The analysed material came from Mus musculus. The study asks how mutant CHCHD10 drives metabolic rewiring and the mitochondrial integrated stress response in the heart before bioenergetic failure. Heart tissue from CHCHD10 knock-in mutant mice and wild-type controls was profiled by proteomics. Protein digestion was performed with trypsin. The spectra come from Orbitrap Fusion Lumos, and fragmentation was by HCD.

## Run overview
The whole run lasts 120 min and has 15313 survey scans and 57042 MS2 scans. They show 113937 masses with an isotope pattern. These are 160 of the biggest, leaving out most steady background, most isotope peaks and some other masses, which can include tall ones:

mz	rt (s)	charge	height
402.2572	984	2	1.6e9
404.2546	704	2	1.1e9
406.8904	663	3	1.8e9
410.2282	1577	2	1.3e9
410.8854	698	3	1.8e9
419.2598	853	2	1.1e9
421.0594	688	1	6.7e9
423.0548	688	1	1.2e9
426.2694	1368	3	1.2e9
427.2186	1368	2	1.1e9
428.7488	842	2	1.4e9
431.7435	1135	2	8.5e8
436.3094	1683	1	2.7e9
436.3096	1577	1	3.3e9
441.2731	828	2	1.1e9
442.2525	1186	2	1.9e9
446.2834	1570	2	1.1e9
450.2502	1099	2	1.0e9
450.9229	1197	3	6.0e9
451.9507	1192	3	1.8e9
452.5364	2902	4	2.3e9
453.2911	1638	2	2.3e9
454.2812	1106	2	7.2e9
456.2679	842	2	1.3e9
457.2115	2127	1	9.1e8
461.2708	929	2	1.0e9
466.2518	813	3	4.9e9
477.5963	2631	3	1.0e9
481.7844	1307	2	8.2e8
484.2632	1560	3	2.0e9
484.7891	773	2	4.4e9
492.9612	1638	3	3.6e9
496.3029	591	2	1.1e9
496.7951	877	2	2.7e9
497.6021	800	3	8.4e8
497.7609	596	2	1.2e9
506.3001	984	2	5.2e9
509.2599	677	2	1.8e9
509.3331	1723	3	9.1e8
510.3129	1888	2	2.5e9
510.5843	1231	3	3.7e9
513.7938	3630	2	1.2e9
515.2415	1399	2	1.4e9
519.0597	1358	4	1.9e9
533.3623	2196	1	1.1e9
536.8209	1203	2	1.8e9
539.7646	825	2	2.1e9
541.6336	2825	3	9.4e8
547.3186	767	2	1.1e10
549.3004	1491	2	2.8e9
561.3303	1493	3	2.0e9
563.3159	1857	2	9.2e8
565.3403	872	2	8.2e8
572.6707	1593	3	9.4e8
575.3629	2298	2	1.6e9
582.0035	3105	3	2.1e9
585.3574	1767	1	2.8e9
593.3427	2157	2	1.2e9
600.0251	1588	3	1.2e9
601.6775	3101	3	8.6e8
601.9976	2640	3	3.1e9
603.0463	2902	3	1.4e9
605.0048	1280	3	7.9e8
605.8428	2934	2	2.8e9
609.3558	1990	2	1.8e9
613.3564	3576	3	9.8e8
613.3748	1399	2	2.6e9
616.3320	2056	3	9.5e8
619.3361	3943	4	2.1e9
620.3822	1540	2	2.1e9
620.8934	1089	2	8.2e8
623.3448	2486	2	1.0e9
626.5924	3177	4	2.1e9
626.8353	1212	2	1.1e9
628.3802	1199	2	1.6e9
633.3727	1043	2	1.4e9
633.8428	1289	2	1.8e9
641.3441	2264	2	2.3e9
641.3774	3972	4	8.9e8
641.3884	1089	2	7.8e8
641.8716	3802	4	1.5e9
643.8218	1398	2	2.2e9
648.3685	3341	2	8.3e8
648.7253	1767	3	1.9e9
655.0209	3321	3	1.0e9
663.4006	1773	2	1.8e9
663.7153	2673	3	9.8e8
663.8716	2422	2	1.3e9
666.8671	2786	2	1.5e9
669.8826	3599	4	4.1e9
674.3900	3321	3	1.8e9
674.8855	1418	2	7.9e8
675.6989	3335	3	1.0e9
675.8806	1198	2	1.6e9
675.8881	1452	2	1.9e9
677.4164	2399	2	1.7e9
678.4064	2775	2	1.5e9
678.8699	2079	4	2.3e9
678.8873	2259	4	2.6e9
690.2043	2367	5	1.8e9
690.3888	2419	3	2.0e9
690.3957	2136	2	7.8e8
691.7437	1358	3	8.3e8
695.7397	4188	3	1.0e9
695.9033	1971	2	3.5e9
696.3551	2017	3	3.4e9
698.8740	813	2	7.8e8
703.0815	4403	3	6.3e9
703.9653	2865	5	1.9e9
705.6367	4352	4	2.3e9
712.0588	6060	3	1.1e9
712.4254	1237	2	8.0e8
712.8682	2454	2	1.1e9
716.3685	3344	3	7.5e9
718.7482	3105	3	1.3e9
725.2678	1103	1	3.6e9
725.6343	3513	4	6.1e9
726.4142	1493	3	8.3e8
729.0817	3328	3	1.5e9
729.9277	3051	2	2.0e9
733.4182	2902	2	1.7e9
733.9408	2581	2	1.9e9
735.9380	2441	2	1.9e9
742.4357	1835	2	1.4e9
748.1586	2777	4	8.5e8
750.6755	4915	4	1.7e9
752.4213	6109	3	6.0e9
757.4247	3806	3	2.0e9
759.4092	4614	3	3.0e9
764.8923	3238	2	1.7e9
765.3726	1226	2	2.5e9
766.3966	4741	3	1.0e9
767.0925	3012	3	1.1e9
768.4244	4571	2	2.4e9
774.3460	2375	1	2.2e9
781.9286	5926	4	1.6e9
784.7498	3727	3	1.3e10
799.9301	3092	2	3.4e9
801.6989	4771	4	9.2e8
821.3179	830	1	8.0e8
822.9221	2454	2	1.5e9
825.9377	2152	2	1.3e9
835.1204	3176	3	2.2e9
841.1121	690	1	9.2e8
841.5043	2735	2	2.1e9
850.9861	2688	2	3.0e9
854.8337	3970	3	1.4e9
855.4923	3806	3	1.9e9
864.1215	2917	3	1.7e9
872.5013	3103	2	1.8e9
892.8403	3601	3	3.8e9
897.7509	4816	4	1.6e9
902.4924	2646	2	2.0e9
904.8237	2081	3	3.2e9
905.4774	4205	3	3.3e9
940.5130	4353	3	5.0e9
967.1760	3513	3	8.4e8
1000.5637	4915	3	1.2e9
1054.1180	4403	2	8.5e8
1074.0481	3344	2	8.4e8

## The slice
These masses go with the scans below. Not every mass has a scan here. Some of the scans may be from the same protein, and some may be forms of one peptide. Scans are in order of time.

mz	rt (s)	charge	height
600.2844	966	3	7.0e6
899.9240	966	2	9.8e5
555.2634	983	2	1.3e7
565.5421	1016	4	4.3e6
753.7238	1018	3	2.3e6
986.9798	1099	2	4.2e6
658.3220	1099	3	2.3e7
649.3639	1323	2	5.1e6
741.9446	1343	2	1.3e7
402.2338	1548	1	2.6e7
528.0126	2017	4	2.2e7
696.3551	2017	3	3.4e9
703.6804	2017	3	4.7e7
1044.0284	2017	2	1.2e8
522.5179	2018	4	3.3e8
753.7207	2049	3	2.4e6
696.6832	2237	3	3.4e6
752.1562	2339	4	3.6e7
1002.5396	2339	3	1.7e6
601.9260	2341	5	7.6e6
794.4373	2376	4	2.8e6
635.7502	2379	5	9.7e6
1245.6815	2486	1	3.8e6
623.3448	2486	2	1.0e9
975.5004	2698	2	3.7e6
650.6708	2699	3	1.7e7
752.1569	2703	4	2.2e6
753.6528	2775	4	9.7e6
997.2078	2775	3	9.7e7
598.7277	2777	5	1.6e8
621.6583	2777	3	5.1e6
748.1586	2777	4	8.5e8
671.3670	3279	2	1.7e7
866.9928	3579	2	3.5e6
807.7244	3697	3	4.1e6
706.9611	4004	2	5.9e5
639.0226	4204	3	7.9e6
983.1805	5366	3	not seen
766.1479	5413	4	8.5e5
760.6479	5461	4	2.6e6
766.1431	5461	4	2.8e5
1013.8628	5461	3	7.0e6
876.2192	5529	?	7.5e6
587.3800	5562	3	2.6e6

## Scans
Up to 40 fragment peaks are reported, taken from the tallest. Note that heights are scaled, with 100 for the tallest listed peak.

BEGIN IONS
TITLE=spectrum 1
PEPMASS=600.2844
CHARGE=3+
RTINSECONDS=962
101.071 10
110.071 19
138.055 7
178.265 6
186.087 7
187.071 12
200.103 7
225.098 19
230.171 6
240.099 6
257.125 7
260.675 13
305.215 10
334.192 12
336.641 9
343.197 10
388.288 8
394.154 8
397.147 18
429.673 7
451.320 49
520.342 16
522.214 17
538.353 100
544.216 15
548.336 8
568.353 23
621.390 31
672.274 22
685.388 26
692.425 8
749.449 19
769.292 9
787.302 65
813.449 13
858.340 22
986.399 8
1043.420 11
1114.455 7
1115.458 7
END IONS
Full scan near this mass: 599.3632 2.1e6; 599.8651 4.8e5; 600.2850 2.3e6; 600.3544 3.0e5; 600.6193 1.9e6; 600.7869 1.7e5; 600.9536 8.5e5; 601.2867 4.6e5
Peaks accounted for: y1 = 451.32, y2 = 538.35, y3 = 685.39, y3++ = 343.20, y5 = 813.45, b2 = 225.10, b4 = 397.15, b5 = 544.22, b7 = 672.27, b7++ = 336.64, b8 = 787.30, b8++ = 394.15, b9 = 858.34, b9++ = 429.67, b10 = 986.40, b11 = 1043.42, b11++ = 522.21, b12 = 1114.46, y2-H2O = 520.34, y2-H2O++ = 260.68, y3-CH4SO = 621.39, y3-H2O++ = 334.19, y4-CH4SO = 692.43, y5-CH4SO = 749.45, b8-H2O = 769.29, int QG = 186.09, int AD = 187.07, int AQ = 200.10, int AQG = 257.13, Imm-Q = 101.07, Imm-H = 110.07, tag ion = 305.22, b12 isotope = 1115.46
Putative peptide: HSGDFGADAQGAM[+15.9949]SK[+304.2071]
Estimated probability: 99%

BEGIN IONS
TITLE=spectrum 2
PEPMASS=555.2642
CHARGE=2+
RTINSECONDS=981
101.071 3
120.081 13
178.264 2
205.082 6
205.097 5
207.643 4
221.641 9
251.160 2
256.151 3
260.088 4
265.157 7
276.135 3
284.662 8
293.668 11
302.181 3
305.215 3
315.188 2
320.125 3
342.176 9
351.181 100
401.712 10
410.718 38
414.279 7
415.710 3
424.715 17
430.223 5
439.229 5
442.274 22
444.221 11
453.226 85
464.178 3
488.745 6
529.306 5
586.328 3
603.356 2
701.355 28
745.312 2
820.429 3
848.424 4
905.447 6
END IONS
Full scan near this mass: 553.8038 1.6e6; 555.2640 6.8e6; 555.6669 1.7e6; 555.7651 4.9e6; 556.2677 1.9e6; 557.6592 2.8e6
Peaks accounted for: y2 = 205.08, b1 = 442.27, b2 = 529.31, b3 = 586.33, b4 = 701.36, b4++ = 351.18, b5 = 848.42, b5++ = 424.72, b6 = 905.45, b6++ = 453.23, b7++ = 488.75, b4-H2O++ = 342.18, b5-H2O++ = 415.71, b6-H2O++ = 444.22, a1 = 414.28, a5 = 820.43, int FG = 205.10, int SGD = 260.09, int FGA = 276.14, int GDF = 320.13, Imm-F = 120.08, tag ion = 305.22
Putative peptide: [+304.2071]-HSGDFGAD
Estimated probability: 99%

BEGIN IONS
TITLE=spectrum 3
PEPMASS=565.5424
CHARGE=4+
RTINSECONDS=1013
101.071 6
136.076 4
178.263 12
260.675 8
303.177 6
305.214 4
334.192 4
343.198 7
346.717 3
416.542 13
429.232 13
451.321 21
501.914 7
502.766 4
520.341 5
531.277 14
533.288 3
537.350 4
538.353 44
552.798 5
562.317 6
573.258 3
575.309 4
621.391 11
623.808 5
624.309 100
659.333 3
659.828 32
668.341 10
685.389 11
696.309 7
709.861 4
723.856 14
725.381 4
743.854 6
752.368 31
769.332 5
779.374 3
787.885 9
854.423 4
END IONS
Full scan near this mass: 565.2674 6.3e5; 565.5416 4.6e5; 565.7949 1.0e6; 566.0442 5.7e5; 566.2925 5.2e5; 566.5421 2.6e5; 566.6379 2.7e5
Against scan 1, the neutral mass is about 460.31 Da heavier. The peaks in common include that scan's y1, y2, y3 and y3++. Moved by the same mass, divided by the ion's charge: scan 1's b8++ to 624.31 (b9++ here), b9++ to 659.83 (b10++ here), b11++ to 752.37 (b12++ here).
Peaks accounted for: y1 = 451.32, y2 = 538.35, y3 = 685.39, y3++ = 343.20, b5++ = 429.23, b6++ = 502.77, b7++ = 531.28, b9++ = 624.31, b9+++ = 416.54, b10++ = 659.83, b11++ = 723.86, b12++ = 752.37, b12+++ = 501.91, b13++ = 787.89, y2-H2O = 520.34, y2-H2O++ = 260.68, y3-CH4SO = 621.39, y3-H2O++ = 334.19, b12-NH3++ = 743.85, b13-NH3++ = 779.37, Imm-Q = 101.07, tag ion = 305.21
Putative peptide: [+304.2071]-RHSGDFGADAQGAM[+15.9949]SK[+304.2071]
Estimated probability: 99%

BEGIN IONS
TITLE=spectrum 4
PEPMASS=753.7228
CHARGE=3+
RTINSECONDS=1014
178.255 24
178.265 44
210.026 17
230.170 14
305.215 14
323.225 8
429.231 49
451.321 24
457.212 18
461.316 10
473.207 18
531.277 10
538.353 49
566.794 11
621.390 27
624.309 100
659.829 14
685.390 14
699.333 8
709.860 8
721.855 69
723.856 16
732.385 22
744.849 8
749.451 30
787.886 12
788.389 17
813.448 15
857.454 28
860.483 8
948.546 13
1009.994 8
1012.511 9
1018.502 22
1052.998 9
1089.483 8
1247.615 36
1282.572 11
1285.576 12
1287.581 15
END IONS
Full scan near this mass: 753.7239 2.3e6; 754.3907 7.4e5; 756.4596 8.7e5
The same neutral mass as scan 3, in a different charge state and at about the same time. Recurring here: that scan's b7++, b9++, b10++, b11++, b13++, y1, y2 and y3.
Peaks accounted for: y1 = 451.32, y2 = 538.35, y3 = 685.39, y5 = 813.45, b1 = 461.32, b5 = 857.45, b5++ = 429.23, b7++ = 531.28, b8++ = 566.79, b9 = 1247.62, b9++ = 624.31, b10++ = 659.83, b11++ = 723.86, b13++ = 787.89, y3-CH4SO = 621.39, y5-CH4SO = 749.45, y7-CH4SO = 948.55, precursor-CH4SO+++ = 732.39, tag ion = 305.22, b13++ isotope = 788.39
Putative peptide: [+304.2071]-RHSGDFGADAQGAM[+15.9949]SK[+304.2071]
Estimated probability: 99%

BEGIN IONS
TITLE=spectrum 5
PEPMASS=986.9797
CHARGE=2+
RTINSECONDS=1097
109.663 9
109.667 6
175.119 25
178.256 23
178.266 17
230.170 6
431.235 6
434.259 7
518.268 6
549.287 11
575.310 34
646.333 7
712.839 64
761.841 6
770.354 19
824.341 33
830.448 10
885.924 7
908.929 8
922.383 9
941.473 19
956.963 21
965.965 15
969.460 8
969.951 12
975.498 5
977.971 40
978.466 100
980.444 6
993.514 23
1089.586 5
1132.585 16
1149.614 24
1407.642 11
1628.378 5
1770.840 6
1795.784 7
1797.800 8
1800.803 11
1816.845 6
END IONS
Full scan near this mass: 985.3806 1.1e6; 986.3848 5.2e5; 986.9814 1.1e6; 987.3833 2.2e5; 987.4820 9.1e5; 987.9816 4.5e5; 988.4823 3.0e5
Peaks accounted for: y1 = 175.12, y3 = 431.24, y4 = 518.27, y5 = 646.33, y7 = 830.45, y8 = 993.51, y9 = 1149.61, y9++ = 575.31, y11++ = 712.84, y12++ = 770.35, b1 = 434.26, b2 = 549.29, b4 = 824.34, b5 = 980.44, y8-H2O = 975.50, y9-NH3 = 1132.59, y11-NH3 = 1407.64, y12-NH3++ = 761.84, precursor-H2O++ = 977.97, precursor-NH3++ = 978.47
Putative peptide: [+304.2071]-EDC[+57.0215]DRYALQSQQR
Estimated probability: 99%

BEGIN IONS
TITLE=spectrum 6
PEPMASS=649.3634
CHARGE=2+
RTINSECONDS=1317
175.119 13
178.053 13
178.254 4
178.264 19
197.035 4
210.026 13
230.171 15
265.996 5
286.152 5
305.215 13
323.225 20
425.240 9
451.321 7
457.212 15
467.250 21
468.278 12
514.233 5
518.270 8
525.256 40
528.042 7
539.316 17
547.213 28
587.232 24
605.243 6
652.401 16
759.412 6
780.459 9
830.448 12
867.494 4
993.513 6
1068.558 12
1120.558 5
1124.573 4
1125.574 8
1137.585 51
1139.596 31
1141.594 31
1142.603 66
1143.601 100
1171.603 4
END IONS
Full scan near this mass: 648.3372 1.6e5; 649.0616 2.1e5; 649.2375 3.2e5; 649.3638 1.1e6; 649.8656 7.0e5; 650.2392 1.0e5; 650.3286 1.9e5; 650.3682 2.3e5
Relative to scan 5, the neutral mass is about 675.23 Da lighter. Shared peaks include that scan's y1, y4 and y7.
Peaks accounted for: y1 = 175.12, y4 = 518.27, y6 = 759.41, y7 = 830.45, b1 = 468.28, b2 = 539.32, b3 = 652.40, b4 = 780.46, b5 = 867.49, y2-NH3 = 286.15, tag ion = 305.22
Putative peptide: [+304.2071]-YALQSQQR
Estimated probability: 90%

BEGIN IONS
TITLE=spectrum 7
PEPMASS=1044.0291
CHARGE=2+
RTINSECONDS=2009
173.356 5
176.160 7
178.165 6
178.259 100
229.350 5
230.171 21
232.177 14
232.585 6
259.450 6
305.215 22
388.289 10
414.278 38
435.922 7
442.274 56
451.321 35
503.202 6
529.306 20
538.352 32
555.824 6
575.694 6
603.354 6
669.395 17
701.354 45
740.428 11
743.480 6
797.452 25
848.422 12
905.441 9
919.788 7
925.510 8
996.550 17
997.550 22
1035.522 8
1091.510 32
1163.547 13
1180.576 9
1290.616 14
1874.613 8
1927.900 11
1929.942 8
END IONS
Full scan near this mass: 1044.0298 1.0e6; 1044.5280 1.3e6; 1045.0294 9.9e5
Relative to scan 2, the neutral mass is about 977.53 Da heavier. The peaks in common include scan 2's b1, b2, b4, b5 and b6.
Peaks accounted for: y1 = 451.32, y2 = 538.35, y3 = 669.40, y4 = 740.43, y5 = 797.45, y6 = 925.51, y7 = 996.55, b1 = 442.27, b2 = 529.31, b4 = 701.35, b5 = 848.42, b6 = 905.44, b8 = 1091.51, b10 = 1290.62, a1 = 414.28, precursor-NH3++ = 1035.52, tag ion = 305.22
Putative peptide: [+304.2071]-HSGDFGADAQGAMSK[+304.2071]
Estimated probability: 99%

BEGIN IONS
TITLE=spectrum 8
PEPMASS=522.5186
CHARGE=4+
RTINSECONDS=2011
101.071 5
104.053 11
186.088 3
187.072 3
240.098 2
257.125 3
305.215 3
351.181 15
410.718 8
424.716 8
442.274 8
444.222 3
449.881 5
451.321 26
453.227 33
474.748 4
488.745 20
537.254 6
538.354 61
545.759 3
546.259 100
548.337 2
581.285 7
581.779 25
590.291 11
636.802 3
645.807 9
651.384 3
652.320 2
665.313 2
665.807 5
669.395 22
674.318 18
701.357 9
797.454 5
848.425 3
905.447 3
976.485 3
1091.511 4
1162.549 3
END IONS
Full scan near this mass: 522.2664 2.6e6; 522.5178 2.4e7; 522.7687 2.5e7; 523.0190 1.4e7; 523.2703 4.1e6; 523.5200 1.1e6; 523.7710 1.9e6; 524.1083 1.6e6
Same neutral mass as scan 7, at another charge and at about the same time. Recurring here: that scan's b4, b5, b6, b8, y1, y2, y3 and y5.
Peaks accounted for: y1 = 451.32, y2 = 538.35, y3 = 669.40, y5 = 797.45, b1 = 442.27, b4 = 701.36, b4++ = 351.18, b5 = 848.43, b5++ = 424.72, b6 = 905.45, b6++ = 453.23, b7 = 976.49, b7++ = 488.75, b8 = 1091.51, b8++ = 546.26, b9 = 1162.55, b9++ = 581.78, b10++ = 645.81, b11++ = 674.32, y3-H2O = 651.38, b6-H2O++ = 444.22, b8-H2O++ = 537.25, b10-H2O++ = 636.80, b11-H2O++ = 665.31, b11-NH3++ = 665.81, int QG = 186.09, int AD = 187.07, int AQG = 257.13, Imm-Q = 101.07, Imm-M = 104.05, tag ion = 305.22
Putative peptide: [+304.2071]-HSGDFGADAQGAMSK[+304.2071]
Estimated probability: 99%

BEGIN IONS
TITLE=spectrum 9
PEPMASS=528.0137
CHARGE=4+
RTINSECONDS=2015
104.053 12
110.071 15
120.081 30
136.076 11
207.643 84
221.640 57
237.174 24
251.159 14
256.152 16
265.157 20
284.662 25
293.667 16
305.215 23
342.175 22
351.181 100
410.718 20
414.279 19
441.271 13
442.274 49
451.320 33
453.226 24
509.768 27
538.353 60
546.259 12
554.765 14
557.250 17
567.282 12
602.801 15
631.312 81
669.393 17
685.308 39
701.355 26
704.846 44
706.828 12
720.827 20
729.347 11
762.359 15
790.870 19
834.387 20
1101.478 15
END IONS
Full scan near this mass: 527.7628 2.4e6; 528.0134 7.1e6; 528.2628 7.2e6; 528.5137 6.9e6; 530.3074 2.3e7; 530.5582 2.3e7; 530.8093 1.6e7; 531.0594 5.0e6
Compared with scan 8, this peptide measures about 21.98 Da heavier. Shared peaks include scan 8's b1, b4, b4++, b6++, y1, y2 and y3. Shifted by that mass, divided by the ion's charge: scan 8's b8++ to 557.25, b11++ to 685.31.
Peaks accounted for: y1 = 451.32, y2 = 538.35, y3 = 669.39, y8++ = 567.28, y9++ = 602.80, y10++ = 631.31, y11++ = 704.85, y12++ = 762.36, y13++ = 790.87, y14++ = 834.39, b1 = 442.27, b1++ = 221.64, b2++ = 265.16, b3++ = 293.67, b4 = 701.36, b4++ = 351.18, b6++ = 453.23, b8++ = 557.25, b11++ = 685.31, b12++ = 720.83, b2-H2O++ = 256.15, b3-H2O++ = 284.66, b4-H2O++ = 342.18, a1 = 414.28, Imm-M = 104.05, Imm-H = 110.07, Imm-F = 120.08, tag ion = 305.22
Putative peptide: [+304.2071]-HSGDFGADAQGAMSK[+304.2071] + a sodium ion in place of a proton (+21.982 Da) (site open)
Estimated probability: 90%

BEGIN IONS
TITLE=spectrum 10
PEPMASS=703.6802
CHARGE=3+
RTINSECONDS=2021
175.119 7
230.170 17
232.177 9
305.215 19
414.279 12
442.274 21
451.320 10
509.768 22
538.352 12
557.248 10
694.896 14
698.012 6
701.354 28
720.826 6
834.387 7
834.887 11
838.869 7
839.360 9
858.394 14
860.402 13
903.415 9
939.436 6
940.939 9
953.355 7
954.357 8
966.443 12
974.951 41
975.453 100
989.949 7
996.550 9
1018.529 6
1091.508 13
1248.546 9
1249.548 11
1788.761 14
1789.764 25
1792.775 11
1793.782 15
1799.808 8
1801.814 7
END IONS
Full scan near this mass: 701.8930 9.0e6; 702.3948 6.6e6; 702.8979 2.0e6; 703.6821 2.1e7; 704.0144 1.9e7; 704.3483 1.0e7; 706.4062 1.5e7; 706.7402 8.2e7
Peaks accounted for: y1 = 451.32, y2 = 538.35, y7 = 996.55, y14++ = 834.39, b1 = 442.27, b4 = 701.35, b8++ = 557.25, b12++ = 720.83, a1 = 414.28, precursor-NH3+++ = 698.01, tag ion = 305.22, y14++ isotope = 834.89
Putative peptide: [+304.2071]-HSGDFGADAQGAMSK[+304.2071] and a sodium ion in place of a proton (+21.982 Da), position not fixed by the fragments
Estimated probability: 40%

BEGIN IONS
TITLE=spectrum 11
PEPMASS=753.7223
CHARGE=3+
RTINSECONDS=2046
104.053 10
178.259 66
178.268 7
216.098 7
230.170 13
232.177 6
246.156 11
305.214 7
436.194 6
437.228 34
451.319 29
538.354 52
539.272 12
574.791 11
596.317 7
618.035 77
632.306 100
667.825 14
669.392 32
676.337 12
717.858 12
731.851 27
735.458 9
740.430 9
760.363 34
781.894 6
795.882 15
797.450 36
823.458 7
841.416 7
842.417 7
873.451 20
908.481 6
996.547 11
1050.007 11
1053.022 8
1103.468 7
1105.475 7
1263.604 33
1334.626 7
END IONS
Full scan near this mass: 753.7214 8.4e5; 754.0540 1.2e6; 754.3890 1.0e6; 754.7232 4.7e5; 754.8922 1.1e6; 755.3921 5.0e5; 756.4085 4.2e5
Relative to scan 8, the neutral mass is about 172.10 Da heavier. The peaks in common include that scan's y1, y2, y3 and y5. Moved by the same mass, divided by the ion's charge: that scan's b4 to 873.45 (b5 here), b4++ to 437.23 (b5++ here), b6++ to 539.27 (b7++ here), b7++ to 574.79 (b8++ here), b8 to 1263.60 (b9 here).
Peaks accounted for: y1 = 451.32, y2 = 538.35, y3 = 669.39, y4 = 740.43, y5 = 797.45, y7 = 996.55, b5 = 873.45, b5++ = 437.23, b7++ = 539.27, b8++ = 574.79, b9 = 1263.60, b9++ = 632.31, b10++ = 667.83, b11++ = 731.85, b12++ = 760.36, b13++ = 795.88, y6-NH3 = 908.48, Imm-M = 104.05, tag ion = 305.21
Putative peptide: [+304.2071]-RH[+15.9949]SGDFGADAQGAMSK[+304.2071]
Estimated probability: 70%

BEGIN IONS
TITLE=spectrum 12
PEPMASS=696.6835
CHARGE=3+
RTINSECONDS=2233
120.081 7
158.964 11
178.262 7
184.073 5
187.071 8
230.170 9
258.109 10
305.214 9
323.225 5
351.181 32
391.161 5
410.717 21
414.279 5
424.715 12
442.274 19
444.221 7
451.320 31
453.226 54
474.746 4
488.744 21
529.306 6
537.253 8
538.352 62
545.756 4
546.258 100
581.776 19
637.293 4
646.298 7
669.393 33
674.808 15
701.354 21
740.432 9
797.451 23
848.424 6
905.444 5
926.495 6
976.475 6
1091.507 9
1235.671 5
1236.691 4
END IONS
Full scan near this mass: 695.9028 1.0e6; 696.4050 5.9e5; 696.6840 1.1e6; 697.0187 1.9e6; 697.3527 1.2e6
Relative to scan 8, this peptide measures about 0.98 Da heavier. Recurring here: that scan's b7++, b8, b8++, b9++, y1, y2, y3 and y5. Shifted by that mass, divided by the ion's charge: that scan's b10++ to 646.30, b11++ to 674.81.
Peaks accounted for: y1 = 451.32, y2 = 538.35, y3 = 669.39, y4 = 740.43, y5 = 797.45, y6 = 926.50, b1 = 442.27, b2 = 529.31, b4 = 701.35, b4++ = 351.18, b5 = 848.42, b5++ = 424.72, b6 = 905.44, b6++ = 453.23, b7 = 976.48, b7++ = 488.74, b8 = 1091.51, b8++ = 546.26, b9++ = 581.78, b10++ = 646.30, b11++ = 674.81, b6-H2O++ = 444.22, b8-H2O++ = 537.25, b10-H2O++ = 637.29, a1 = 414.28, int AD = 187.07, int ADA = 258.11, int DFGA = 391.16, Imm-F = 120.08, tag ion = 305.21
Putative peptide: [+304.2071]-HSGDFGADAQ[+0.9840]GAMSK[+304.2071]
Estimated probability: 99%

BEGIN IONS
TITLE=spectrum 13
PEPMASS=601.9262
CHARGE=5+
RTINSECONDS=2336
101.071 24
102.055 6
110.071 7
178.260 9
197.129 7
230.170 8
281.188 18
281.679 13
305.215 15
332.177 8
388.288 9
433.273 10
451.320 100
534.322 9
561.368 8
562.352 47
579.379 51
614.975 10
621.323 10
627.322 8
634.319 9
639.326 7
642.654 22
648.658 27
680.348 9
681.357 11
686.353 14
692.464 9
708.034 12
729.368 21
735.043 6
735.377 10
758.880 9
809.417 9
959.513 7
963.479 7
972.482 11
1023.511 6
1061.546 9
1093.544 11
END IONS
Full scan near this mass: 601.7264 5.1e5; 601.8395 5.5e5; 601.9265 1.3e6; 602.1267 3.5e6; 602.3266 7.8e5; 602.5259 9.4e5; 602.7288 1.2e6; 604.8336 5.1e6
Peaks accounted for: y1 = 451.32, y2 = 579.38, y3 = 692.46, b1 = 433.27, b2 = 534.32, b3 = 681.36, b4 = 809.42, b6 = 1023.51, b10++ = 758.88, b13+++ = 614.98, b14++ = 972.48, b14+++ = 648.66, b15+++ = 686.35, b16++ = 1093.54, b16+++ = 729.37, y2-H2O = 561.37, y2-NH3 = 562.35, y2-NH3++ = 281.68, b6-CH4SO = 959.51, b14-H2O++ = 963.48, Imm-Q = 101.07, Imm-E = 102.06, Imm-H = 110.07, tag ion = 305.22
Putative peptide: [+304.2071]-QTM[+15.9949]QVDEHARPQTTLEQLQK[+304.2071]
Estimated probability: 99%

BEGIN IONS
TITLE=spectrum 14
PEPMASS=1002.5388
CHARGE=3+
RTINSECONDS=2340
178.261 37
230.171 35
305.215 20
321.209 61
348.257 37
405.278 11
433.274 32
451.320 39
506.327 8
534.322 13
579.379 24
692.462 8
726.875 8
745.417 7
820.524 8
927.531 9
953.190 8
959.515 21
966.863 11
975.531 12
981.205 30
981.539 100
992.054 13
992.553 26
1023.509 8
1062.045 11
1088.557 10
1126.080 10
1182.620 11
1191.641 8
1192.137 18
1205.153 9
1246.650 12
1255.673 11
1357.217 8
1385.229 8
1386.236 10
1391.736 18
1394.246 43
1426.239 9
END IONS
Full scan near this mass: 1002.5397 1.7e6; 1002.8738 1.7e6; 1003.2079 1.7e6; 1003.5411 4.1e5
Same neutral mass as scan 13, at another charge and at about the same time. The peaks in common include scan 13's b1, b2, b6, y1, y2 and y3.
Peaks accounted for: y1 = 451.32, y2 = 579.38, y3 = 692.46, y4 = 820.52, y13++ = 927.53, y14++ = 992.05, b1 = 433.27, b2 = 534.32, b6 = 1023.51, b4-CH4SO = 745.42, b6-CH4SO = 959.52, b7-CH4SO = 1088.56, a1 = 405.28, a2 = 506.33, precursor-CH4SO+++ = 981.21, tag ion = 305.22, precursor-CH4SO+++ isotope = 981.54, y14++ isotope = 992.55
Putative peptide: [+304.2071]-QTM[+15.9949]QVDEHARPQTTLEQLQK[+304.2071]
Estimated probability: 90%

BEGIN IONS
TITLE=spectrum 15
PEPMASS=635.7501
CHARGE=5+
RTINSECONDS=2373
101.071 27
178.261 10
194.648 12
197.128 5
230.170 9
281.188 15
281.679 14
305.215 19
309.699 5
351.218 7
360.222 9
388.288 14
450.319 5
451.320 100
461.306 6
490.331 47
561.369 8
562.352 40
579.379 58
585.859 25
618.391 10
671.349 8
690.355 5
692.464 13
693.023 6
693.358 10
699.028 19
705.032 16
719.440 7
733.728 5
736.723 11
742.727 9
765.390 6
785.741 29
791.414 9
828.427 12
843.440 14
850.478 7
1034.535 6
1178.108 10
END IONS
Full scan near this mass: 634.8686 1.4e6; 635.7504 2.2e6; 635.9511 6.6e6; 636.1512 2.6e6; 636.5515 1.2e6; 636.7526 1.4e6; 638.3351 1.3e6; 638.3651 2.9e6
Relative to scan 13, this peptide measures about 169.12 Da heavier. The peaks in common include scan 13's y1, y2 and y3. Shifted by that mass, divided by the ion's charge: scan 13's b3 to 850.48 (b5 here), b10++ to 843.44 (b12++ here), b13+++ to 671.35 (b15+++ here), b14+++ to 705.03 (b16+++ here), b15+++ to 742.73 (b17+++ here).
Peaks accounted for: y1 = 451.32, y2 = 579.38, y3 = 692.46, b2 = 490.33, b3 = 618.39, b3++ = 309.70, b4 = 719.44, b4++ = 360.22, b5 = 850.48, b11++ = 765.39, b12++ = 843.44, b15+++ = 671.35, b16+++ = 705.03, b17+++ = 742.73, b18++ = 1178.11, b18+++ = 785.74, b19+++ = 828.43, y2-H2O = 561.37, y2-NH3 = 562.35, y2-NH3++ = 281.68, b4-H2O++ = 351.22, Imm-Q = 101.07, tag ion = 305.22
Putative peptide: GK[+304.2071]QTMQVDEHARPQTTLEQLQK[+304.2071]
Estimated probability: 99%

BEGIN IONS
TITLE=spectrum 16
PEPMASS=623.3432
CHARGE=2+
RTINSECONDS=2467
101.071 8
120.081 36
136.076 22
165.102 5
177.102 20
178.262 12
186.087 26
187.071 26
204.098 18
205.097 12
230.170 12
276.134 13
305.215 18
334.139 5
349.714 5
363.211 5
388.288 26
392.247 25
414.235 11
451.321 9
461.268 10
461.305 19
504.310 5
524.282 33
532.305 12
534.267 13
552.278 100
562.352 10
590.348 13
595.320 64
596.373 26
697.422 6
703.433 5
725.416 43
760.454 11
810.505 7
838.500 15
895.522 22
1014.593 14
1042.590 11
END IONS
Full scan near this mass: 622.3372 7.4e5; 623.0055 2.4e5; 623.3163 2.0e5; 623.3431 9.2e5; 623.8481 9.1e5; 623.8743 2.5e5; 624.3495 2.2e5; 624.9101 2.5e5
Peaks accounted for: y2 = 204.10, b2 = 596.37, b3 = 725.42, b4 = 838.50, b5 = 895.52, b6 = 1042.59, y2-H2O = 186.09, y2-NH3 = 187.07, y3-NH3 = 334.14, a3 = 697.42, a4 = 810.51, a6 = 1014.59, Imm-Q = 101.07, Imm-F = 120.08, Imm-Y = 136.08, tag ion = 305.22
Putative peptide: YK[+304.2071]ELGFQG
Estimated probability: 99%

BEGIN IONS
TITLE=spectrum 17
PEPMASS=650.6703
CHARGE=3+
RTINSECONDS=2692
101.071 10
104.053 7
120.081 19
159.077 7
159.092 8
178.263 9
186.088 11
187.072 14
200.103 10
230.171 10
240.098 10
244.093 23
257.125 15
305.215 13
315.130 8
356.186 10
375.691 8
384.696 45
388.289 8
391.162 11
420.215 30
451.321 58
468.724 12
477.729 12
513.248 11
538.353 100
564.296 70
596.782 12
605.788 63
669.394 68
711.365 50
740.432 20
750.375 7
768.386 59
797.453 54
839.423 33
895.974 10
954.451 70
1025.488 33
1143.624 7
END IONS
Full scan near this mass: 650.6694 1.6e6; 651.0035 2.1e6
Relative to scan 7, the neutral mass is about 137.05 Da lighter. Recurring here: that scan's y1, y2, y3, y4 and y5. Shifted by that mass: that scan's b4 to 564.30 (b3 here), b5 to 711.37 (b4 here), b6 to 768.39 (b5 here), b8 to 954.45 (b7 here).
Peaks accounted for: y1 = 451.32, y2 = 538.35, y3 = 669.39, y4 = 740.43, y5 = 797.45, b3 = 564.30, b4 = 711.37, b5 = 768.39, b6 = 839.42, b7 = 954.45, b8 = 1025.49, b5-H2O = 750.38, int AD-CO = 159.08, int QG = 186.09, int AD = 187.07, int AQ = 200.10, int GAD = 244.09, int AQG = 257.13, int DAQ = 315.13, int DFGA = 391.16, Imm-Q = 101.07, Imm-M = 104.05, Imm-F = 120.08, tag ion = 305.22
Putative peptide: [+304.2071]-SGDFGADAQGAMSK[+304.2071]
Estimated probability: 99%

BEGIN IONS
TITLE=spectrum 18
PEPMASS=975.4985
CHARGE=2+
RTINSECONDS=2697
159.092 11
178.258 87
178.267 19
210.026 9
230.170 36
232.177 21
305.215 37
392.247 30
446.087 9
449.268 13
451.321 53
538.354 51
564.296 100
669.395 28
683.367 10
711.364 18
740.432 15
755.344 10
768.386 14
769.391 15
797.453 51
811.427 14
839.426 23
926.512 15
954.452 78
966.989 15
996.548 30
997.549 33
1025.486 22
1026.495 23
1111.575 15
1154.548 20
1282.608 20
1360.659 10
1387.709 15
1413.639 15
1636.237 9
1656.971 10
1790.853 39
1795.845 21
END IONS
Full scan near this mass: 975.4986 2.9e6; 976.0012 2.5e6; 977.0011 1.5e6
The same neutral mass as scan 17, at another charge and at about the same time. The peaks in common include scan 17's b6, b7, b8, y1, y2, y3, y4 and y5.
Peaks accounted for: y1 = 451.32, y2 = 538.35, y3 = 669.40, y4 = 740.43, y5 = 797.45, y7 = 996.55, y8 = 1111.58, b1 = 392.25, b2 = 449.27, b3 = 564.30, b4 = 711.36, b5 = 768.39, b6 = 839.43, b7 = 954.45, b8 = 1025.49, a4 = 683.37, a6 = 811.43, precursor-NH3++ = 966.99, tag ion = 305.22, y7 isotope = 997.55, b8 isotope = 1026.50
Putative peptide: [+304.2071]-SGDFGADAQGAMSK[+304.2071]
Estimated probability: 99%

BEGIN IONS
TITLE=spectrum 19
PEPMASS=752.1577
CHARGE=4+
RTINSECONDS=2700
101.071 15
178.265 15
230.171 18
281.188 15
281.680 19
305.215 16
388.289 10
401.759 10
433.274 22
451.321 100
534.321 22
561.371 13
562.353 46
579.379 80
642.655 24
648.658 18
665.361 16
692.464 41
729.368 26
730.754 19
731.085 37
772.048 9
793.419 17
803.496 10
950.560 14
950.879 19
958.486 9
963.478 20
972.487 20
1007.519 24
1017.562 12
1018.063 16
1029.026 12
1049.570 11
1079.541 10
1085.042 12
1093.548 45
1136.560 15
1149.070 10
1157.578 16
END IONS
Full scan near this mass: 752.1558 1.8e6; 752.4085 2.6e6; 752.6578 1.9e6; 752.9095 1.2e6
Same neutral mass as scan 13, at another charge, but 6 min later. A modification may sit on another residue here, which would move the fragments between the two sites. Shared peaks include scan 13's b2, b14++, b14+++, b16++, b16+++, y1, y2 and y3.
Peaks accounted for: y1 = 451.32, y2 = 579.38, y3 = 692.46, b1 = 433.27, b2 = 534.32, b3 = 665.36, b4 = 793.42, b6 = 1007.52, b7 = 1136.56, b14++ = 972.49, b14+++ = 648.66, b15++ = 1029.03, b16++ = 1093.55, b16+++ = 729.37, b17++ = 1157.58, b17+++ = 772.05, y2-H2O = 561.37, y2-NH3 = 562.35, y2-NH3++ = 281.68, y4-NH3 = 803.50, b14-H2O++ = 963.48, b16-NH3++ = 1085.04, b17-NH3++ = 1149.07, Imm-Q = 101.07, tag ion = 305.22
Putative peptide: [+304.2071]-QTMQVDEH[+15.9949]ARPQTTLEQLQK[+304.2071]
Estimated probability: 75%
Other possibilities: [+304.2071]-QTMQVDEHARP[+15.9949]QTTLEQLQK[+304.2071] (20%)
The fragments leave the site open.

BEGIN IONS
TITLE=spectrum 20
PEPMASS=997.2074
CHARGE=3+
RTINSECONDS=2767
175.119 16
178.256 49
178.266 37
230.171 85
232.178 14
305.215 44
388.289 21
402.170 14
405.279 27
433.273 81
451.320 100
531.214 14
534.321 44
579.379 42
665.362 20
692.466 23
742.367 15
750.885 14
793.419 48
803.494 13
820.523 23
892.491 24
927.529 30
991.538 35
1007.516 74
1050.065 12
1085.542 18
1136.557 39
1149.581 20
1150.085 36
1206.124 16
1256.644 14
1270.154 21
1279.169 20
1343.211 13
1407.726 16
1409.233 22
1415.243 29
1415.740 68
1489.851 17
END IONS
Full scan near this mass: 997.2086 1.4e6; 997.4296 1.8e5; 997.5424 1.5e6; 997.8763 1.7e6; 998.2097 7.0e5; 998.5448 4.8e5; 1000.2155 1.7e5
Compared with scan 14, this peptide measures about 15.99 Da lighter. The peaks in common include that scan's b1, b2, y1, y2, y3, y4 and y13++. Shifted by that mass: scan 14's b6 to 1007.52.
Peaks accounted for: y1 = 451.32, y2 = 579.38, y3 = 692.47, y4 = 820.52, y10 = 1489.85, y13++ = 927.53, y19++ = 1279.17, b1 = 433.27, b2 = 534.32, b3 = 665.36, b4 = 793.42, b5 = 892.49, b6 = 1007.52, b7 = 1136.56, b10++ = 750.89, b16++ = 1085.54, b17++ = 1149.58, b18++ = 1206.12, b19++ = 1270.15, y4-NH3 = 803.49, b10-NH3++ = 742.37, a1 = 405.28, precursor-NH3+++ = 991.54, tag ion = 305.22, b17++ isotope = 1150.09
Putative peptide: [+304.2071]-QTMQVDEHARPQTTLEQLQK[+304.2071]
Estimated probability: 99%

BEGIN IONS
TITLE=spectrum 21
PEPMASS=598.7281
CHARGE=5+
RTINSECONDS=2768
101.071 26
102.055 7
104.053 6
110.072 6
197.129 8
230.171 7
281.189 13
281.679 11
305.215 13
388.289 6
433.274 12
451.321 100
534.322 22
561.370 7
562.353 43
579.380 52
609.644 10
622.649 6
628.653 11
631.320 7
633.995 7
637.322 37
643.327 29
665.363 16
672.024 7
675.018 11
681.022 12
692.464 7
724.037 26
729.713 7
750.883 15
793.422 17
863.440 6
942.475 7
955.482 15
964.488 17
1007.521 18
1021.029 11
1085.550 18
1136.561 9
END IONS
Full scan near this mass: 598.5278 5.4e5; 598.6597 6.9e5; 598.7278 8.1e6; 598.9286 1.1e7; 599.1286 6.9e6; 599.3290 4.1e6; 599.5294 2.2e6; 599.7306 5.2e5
The same neutral mass as scan 20, in a different charge state and at about the same time. Shared peaks include that scan's b4, b6, b7, b10++, b16++, y1, y2 and y3.
Peaks accounted for: y1 = 451.32, y2 = 579.38, y3 = 692.46, b1 = 433.27, b2 = 534.32, b3 = 665.36, b4 = 793.42, b6 = 1007.52, b7 = 1136.56, b10++ = 750.88, b12++ = 863.44, b13+++ = 609.64, b14++ = 964.49, b14+++ = 643.33, b15++ = 1021.03, b15+++ = 681.02, b16++ = 1085.55, b16+++ = 724.04, y2-H2O = 561.37, y2-NH3 = 562.35, y2-NH3++ = 281.68, b14-H2O++ = 955.48, Imm-Q = 101.07, Imm-E = 102.06, Imm-M = 104.05, Imm-H = 110.07, tag ion = 305.22
Putative peptide: [+304.2071]-QTMQVDEHARPQTTLEQLQK[+304.2071]
Estimated probability: 99%

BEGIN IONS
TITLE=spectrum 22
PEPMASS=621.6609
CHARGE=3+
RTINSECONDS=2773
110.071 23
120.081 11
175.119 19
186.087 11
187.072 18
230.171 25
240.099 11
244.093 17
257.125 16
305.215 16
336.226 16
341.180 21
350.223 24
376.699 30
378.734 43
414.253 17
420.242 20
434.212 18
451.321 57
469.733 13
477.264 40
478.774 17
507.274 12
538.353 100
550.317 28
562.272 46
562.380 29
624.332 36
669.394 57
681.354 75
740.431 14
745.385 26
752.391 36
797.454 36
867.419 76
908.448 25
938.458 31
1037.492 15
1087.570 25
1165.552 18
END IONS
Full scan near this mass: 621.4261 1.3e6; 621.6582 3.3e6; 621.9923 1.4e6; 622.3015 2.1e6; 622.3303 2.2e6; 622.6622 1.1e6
Compared with scan 18, the neutral mass is about 87.02 Da lighter. Recurring here: that scan's y1, y2, y3, y4 and y5. Moved by the same mass: scan 18's b3 to 477.26 (b2 here), b4 to 624.33 (b3 here), b5 to 681.35 (b4 here), b6 to 752.39 (b5 here), b7 to 867.42 (b6 here).
Peaks accounted for: y1 = 451.32, y2 = 538.35, y3 = 669.39, y4 = 740.43, y5 = 797.45, b2 = 477.26, b3 = 624.33, b4 = 681.35, b5 = 752.39, b6 = 867.42, b7 = 938.46, int QG = 186.09, int AD = 187.07, int GAD = 244.09, int AQG = 257.13, Imm-F = 120.08, tag ion = 305.22
Putative peptide: [+304.2071]-GDFGADAQGAMSK[+304.2071]
Estimated probability: 99%

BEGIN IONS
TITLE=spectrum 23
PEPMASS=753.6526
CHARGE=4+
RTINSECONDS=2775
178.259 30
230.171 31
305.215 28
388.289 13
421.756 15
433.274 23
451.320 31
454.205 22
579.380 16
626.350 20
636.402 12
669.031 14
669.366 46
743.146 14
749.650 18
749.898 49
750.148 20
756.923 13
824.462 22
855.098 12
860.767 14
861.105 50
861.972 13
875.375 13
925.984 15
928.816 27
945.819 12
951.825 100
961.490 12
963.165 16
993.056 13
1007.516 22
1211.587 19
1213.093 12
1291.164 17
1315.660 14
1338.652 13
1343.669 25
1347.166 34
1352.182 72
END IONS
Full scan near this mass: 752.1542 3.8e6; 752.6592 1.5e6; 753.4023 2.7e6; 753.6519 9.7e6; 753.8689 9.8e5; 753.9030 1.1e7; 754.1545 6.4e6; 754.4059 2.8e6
Peaks accounted for: y1 = 451.32, y2 = 579.38, y14+++ = 669.03, b1 = 433.27, b6 = 1007.52, tag ion = 305.22
Putative peptide: [+304.2071]-QTMQVDEHARPQTTLEQLQK[+304.2071] with a sodium ion in place of a proton (+21.982 Da); the site is not settled
Estimated probability: 40%

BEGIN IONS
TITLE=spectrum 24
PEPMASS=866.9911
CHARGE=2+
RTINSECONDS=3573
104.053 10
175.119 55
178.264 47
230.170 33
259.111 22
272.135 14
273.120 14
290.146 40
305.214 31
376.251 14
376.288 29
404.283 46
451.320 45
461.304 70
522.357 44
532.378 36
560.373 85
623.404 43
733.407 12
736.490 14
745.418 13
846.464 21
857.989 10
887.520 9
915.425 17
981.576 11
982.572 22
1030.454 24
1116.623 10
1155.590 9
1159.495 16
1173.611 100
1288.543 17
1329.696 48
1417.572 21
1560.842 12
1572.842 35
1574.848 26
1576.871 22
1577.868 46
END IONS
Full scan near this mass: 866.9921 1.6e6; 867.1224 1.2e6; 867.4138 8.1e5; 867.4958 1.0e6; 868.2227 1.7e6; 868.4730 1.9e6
Peaks accounted for: y1 = 175.12, y2 = 290.15, y7 = 745.42, y8 = 846.46, y11 = 1173.61, y13 = 1329.70, b1 = 404.28, b2 = 461.30, b3 = 560.37, b6 = 887.52, b9 = 1116.62, y2-H2O = 272.14, y2-NH3 = 273.12, a1 = 376.29, a3 = 532.38, precursor-H2O++ = 857.99, tag ion = 305.21
Putative peptide: [+304.2071]-VGVPTETGALTLN[+0.9840]R
Estimated probability: 98%

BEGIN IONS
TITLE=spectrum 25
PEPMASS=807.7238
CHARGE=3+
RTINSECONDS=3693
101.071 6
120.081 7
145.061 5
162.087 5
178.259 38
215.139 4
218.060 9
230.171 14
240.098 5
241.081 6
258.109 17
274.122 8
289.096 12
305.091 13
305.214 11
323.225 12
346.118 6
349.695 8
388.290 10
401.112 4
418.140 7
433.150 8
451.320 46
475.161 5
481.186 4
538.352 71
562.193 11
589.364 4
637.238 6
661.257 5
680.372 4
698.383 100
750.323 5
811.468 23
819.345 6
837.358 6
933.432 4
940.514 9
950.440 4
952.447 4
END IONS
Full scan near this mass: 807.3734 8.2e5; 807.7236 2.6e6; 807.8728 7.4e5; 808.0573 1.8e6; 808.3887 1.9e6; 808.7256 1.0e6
Peaks accounted for: y1 = 451.32, y2 = 538.35, y3 = 698.38, y3++ = 349.70, y4 = 811.47, y5 = 940.51, b2 = 274.12, b7 = 750.32, b8 = 837.36, b9 = 950.44, y3-H2O = 680.37, b8-H2O = 819.35, int GS = 145.06, int C[+57.0215]G = 218.06, int QE-H2O = 240.10, int QE = 258.11, int C[+57.0215]Q = 289.10, int C[+57.0215]GS = 305.09, int GC[+57.0215]Q = 346.12, int C[+57.0215]QE = 418.14, int SGC[+57.0215]Q = 433.15, int GC[+57.0215]QE = 475.16, Imm-Q = 101.07, Imm-F = 120.08, tag ion = 305.21
Putative peptide: LC[+57.0215]GSGFQSIVSGC[+57.0215]QEIC[+57.0215]SK[+304.2071]
Estimated probability: 99%

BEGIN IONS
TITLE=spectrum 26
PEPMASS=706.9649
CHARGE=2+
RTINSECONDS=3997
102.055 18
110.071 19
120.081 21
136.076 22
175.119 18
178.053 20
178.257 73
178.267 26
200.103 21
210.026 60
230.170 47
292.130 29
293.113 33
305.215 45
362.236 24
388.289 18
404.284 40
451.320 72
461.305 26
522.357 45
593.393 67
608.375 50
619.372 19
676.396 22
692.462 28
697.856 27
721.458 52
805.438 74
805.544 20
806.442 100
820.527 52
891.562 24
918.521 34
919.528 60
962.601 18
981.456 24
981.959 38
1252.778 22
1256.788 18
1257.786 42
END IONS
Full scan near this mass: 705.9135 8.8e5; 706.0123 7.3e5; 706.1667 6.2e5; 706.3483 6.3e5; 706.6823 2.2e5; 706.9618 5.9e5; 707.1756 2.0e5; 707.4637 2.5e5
Peaks accounted for: y1 = 451.32, y2 = 522.36, y3 = 593.39, y4 = 692.46, y5 = 805.54, b1 = 362.24, b2 = 461.31, b3 = 608.38, b4 = 721.46, b5 = 820.53, b6 = 891.56, b7 = 962.60, Imm-F = 120.08, tag ion = 305.22
Putative peptide: [+304.2071]-GVFIVAAK[+304.2071]
Estimated probability: 90%

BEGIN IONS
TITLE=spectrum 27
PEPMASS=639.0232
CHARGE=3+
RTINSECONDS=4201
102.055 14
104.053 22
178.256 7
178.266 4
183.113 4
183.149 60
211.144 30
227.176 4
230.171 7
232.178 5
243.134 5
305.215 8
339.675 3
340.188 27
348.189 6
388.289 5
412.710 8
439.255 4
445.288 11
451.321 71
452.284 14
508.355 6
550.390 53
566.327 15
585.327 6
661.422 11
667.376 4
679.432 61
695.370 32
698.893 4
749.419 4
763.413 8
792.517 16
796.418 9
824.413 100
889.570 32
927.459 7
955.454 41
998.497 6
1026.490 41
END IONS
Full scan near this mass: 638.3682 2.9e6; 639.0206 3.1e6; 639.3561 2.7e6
Peaks accounted for: y1 = 451.32, y2 = 550.39, y3 = 679.43, y4 = 792.52, y5 = 889.57, y5++ = 445.29, b1 = 452.28, b2 = 566.33, b3 = 695.37, b4 = 824.41, b5 = 955.45, b6 = 1026.49, y3-H2O = 661.42, a3 = 667.38, a4 = 796.42, a5 = 927.46, a6 = 998.50, int PI-CO = 183.15, int PI = 211.14, int IE = 243.13, int PIE = 340.19, int PIEV = 439.26, Imm-E = 102.06, Imm-M = 104.05, tag ion = 305.22
Putative peptide: [+304.2071]-FNEEMAPIEVK[+304.2071]
Estimated probability: 99%

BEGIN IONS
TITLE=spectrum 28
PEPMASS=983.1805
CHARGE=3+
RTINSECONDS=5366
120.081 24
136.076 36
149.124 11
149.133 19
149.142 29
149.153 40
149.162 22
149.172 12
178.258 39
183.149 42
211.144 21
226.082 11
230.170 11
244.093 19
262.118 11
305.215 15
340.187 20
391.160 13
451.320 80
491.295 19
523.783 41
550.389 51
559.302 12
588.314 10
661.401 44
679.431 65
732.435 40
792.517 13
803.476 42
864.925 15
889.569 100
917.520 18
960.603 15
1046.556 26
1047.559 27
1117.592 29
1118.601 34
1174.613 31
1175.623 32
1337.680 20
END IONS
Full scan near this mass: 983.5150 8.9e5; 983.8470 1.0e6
Relative to scan 27, this peptide measures about 1032.47 Da heavier. The peaks in common include that scan's y1, y2, y3, y4 and y5.
Peaks accounted for: y1 = 451.32, y2 = 550.39, y3 = 679.43, y4 = 792.52, y5 = 889.57, y6 = 960.60, b1 = 491.30, b2 = 661.40, b3 = 732.44, b4 = 803.48, b5 = 917.52, b6 = 1046.56, b6++ = 523.78, b7 = 1117.59, b7++ = 559.30, b8 = 1174.61, b9 = 1337.68, int PI-CO = 183.15, int PI = 211.14, int NE-H2O = 226.08, int NE = 244.09, int FN = 262.12, int PIE = 340.19, int FNE = 391.16, Imm-F = 120.08, Imm-Y = 136.08, tag ion = 305.22, b6 isotope = 1047.56, b7 isotope = 1118.60, b8 isotope = 1175.62
Putative peptide: [+304.2071]-WK[+42.0106]AANEAGYFNEEMAPIEVK[+304.2071]
Estimated probability: 90%

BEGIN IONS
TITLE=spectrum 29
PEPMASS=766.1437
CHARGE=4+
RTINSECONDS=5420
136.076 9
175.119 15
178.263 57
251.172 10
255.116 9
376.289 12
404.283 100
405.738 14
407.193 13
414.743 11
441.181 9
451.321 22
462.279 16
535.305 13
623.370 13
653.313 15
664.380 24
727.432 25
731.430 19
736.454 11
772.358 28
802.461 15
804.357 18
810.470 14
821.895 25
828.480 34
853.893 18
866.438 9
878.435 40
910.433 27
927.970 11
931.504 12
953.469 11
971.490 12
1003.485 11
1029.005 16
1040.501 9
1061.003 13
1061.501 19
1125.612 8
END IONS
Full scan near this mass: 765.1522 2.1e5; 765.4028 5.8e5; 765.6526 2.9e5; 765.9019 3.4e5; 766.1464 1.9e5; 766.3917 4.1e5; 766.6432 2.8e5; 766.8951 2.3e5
Peaks accounted for: none made
Putative peptide: not identified

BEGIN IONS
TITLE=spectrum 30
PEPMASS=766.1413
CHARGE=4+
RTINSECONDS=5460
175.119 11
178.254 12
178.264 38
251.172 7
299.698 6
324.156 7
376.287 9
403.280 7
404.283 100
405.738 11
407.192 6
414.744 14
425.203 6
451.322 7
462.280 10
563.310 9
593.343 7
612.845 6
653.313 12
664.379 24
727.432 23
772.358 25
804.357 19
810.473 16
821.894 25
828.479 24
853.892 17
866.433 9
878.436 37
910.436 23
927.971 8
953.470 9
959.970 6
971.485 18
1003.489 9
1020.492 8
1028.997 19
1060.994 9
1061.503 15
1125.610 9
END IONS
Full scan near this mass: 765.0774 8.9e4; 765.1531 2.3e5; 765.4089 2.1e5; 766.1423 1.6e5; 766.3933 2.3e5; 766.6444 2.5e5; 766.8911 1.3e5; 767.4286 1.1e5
Peaks accounted for: none made
Putative peptide: no confident match

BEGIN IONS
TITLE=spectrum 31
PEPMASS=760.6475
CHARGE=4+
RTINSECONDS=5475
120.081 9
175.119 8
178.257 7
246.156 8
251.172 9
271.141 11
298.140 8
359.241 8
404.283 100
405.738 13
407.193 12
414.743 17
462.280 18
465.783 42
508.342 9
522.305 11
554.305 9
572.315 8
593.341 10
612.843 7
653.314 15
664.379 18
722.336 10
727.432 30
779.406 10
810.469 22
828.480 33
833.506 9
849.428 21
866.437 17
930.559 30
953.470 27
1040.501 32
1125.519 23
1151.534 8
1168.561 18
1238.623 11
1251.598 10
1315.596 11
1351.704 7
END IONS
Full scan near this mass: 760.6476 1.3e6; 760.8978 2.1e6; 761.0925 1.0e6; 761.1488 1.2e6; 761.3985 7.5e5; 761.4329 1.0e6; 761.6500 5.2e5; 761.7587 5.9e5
Peaks accounted for: y1 = 175.12, y2 = 246.16, y3 = 359.24, y4 = 522.31, y5 = 593.34, y6 = 664.38, y7 = 779.41, y8 = 866.44, y9 = 953.47, y10 = 1040.50, y11 = 1168.56, y12 = 1315.60, b1 = 404.28, b4 = 727.43, b5 = 828.48, y11-NH3 = 1151.53, y12-CH4SO = 1251.60, b5-H2O = 810.47, int VGN = 271.14, int PPETID = 653.31
Putative peptide: [+304.2071]-VPPETIDSVIVGNVM[+15.9949]QSSSDAAYLAR
Estimated probability: 99%

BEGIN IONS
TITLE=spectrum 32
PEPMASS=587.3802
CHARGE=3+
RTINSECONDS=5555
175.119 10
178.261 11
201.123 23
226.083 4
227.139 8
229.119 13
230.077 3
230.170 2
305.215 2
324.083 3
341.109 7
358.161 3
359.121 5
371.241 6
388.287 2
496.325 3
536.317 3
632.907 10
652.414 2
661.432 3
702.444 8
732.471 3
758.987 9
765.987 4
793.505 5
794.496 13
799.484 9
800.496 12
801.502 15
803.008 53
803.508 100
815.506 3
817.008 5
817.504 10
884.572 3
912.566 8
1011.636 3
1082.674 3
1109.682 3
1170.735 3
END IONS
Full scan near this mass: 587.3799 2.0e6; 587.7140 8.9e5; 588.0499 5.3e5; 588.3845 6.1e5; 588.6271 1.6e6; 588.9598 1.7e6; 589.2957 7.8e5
Peaks accounted for: y1 = 175.12, y9++ = 632.91, b2 = 227.14, b4 = 496.33, b6 = 652.41, b7 = 799.48, b8 = 912.57, b9 = 1011.64, b10 = 1082.67, b12++ = 793.51, y3-NH3 = 661.43, y4-NH3 = 732.47, y10-NH3++ = 702.44, y11-NH3++ = 758.99, b5-NH3 = 536.32, a8 = 884.57, tag ion = 305.22
Putative peptide: [+42.0106]-ALLRGVFIVAAK[+304.2071]R
Estimated probability: 99%

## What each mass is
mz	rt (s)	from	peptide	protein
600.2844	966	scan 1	HSGDFGADAQGAM[+15.9949]SK[+304.2071]	Mb
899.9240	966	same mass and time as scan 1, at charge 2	HSGDFGADAQGAM[+15.9949]SK[+304.2071]	Mb
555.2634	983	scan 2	[+304.2071]-HSGDFGAD	Mb
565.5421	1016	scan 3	[+304.2071]-RHSGDFGADAQGAM[+15.9949]SK[+304.2071]	Mb
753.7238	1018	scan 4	[+304.2071]-RHSGDFGADAQGAM[+15.9949]SK[+304.2071]	Mb
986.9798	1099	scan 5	[+304.2071]-EDC[+57.0215]DRYALQSQQR	Acaa2
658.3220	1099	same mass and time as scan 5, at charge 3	[+304.2071]-EDC[+57.0215]DRYALQSQQR	Acaa2
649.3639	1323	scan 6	[+304.2071]-YALQSQQR	Acaa2
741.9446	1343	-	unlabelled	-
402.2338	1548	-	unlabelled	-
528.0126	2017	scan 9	[+304.2071]-HSGDFGADAQGAMSK[+304.2071] with a sodium ion in place of a proton (+21.982 Da) (unlocalised)	Mb
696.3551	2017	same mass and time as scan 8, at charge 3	[+304.2071]-HSGDFGADAQGAMSK[+304.2071]	Mb
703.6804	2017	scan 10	[+304.2071]-HSGDFGADAQGAMSK[+304.2071], carrying a sodium ion in place of a proton (+21.982 Da) at an undetermined site (only a guess)	Mb, if the peptide is right
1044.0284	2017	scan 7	[+304.2071]-HSGDFGADAQGAMSK[+304.2071]	Mb
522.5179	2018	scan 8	[+304.2071]-HSGDFGADAQGAMSK[+304.2071]	Mb
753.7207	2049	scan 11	[+304.2071]-RH[+15.9949]SGDFGADAQGAMSK[+304.2071] (uncertain)	Mb, if the peptide is right
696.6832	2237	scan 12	[+304.2071]-HSGDFGADAQ[+0.9840]GAMSK[+304.2071]	Mb
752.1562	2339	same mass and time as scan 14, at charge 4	[+304.2071]-QTM[+15.9949]QVDEHARPQTTLEQLQK[+304.2071]	Acaa2
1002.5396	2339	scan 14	[+304.2071]-QTM[+15.9949]QVDEHARPQTTLEQLQK[+304.2071]	Acaa2
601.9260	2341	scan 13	[+304.2071]-QTM[+15.9949]QVDEHARPQTTLEQLQK[+304.2071]	Acaa2
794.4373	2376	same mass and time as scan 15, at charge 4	GK[+304.2071]QTMQVDEHARPQTTLEQLQK[+304.2071]	Acaa2
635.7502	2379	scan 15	GK[+304.2071]QTMQVDEHARPQTTLEQLQK[+304.2071]	Acaa2
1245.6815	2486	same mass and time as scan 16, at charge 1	YK[+304.2071]ELGFQG	Mb
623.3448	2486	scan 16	YK[+304.2071]ELGFQG	Mb
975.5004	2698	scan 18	[+304.2071]-SGDFGADAQGAMSK[+304.2071]	Mb
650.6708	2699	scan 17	[+304.2071]-SGDFGADAQGAMSK[+304.2071]	Mb
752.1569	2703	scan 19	[+304.2071]-QTMQVDEH[+15.9949]ARPQTTLEQLQK[+304.2071] (site uncertain)	Acaa2
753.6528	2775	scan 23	[+304.2071]-QTMQVDEHARPQTTLEQLQK[+304.2071] + a sodium ion in place of a proton (+21.982 Da) (site open) (only a guess)	Acaa2, if the peptide is right
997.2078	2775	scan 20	[+304.2071]-QTMQVDEHARPQTTLEQLQK[+304.2071]	Acaa2
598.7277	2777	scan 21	[+304.2071]-QTMQVDEHARPQTTLEQLQK[+304.2071]	Acaa2
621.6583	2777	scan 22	[+304.2071]-GDFGADAQGAMSK[+304.2071]	Mb
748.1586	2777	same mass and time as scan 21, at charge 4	[+304.2071]-QTMQVDEHARPQTTLEQLQK[+304.2071]	Acaa2
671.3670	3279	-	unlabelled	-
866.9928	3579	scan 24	[+304.2071]-VGVPTETGALTLN[+0.9840]R	Acaa2
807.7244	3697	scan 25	LC[+57.0215]GSGFQSIVSGC[+57.0215]QEIC[+57.0215]SK[+304.2071]	Acaa2
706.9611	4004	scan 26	[+304.2071]-GVFIVAAK[+304.2071]	Acaa2
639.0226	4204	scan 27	[+304.2071]-FNEEMAPIEVK[+304.2071]	Acaa2
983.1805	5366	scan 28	[+304.2071]-WK[+42.0106]AANEAGYFNEEMAPIEVK[+304.2071]	Acaa2
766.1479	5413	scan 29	unlabelled	-
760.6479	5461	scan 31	[+304.2071]-VPPETIDSVIVGNVM[+15.9949]QSSSDAAYLAR	Acaa2
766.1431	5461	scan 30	unlabelled	-
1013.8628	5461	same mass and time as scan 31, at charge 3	[+304.2071]-VPPETIDSVIVGNVM[+15.9949]QSSSDAAYLAR	Acaa2
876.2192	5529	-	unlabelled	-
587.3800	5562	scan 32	[+42.0106]-ALLRGVFIVAAK[+304.2071]R	Acaa2

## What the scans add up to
- Scans 1, 2, 3, 4, 7, 8, 9, 12, 16, 17, 18 and 22: 6 peptides of Myoglobin (Mb, P04247). These scans cover residues 119-134 and 147-154 of its 154 residues. Scans 10 and 11 may belong here too.
- Scans 5, 6, 13, 14, 15, 19, 20, 21, 24, 25, 26, 27, 28, 31 and 32: 11 peptides of 3-ketoacyl-CoA thiolase, mitochondrial (Acaa2, Q8BWT1). These scans cover residues 2-14, 46-71, 77-109, 177-209 and 213-234 of its 397 residues. Scan 23 may belong here too.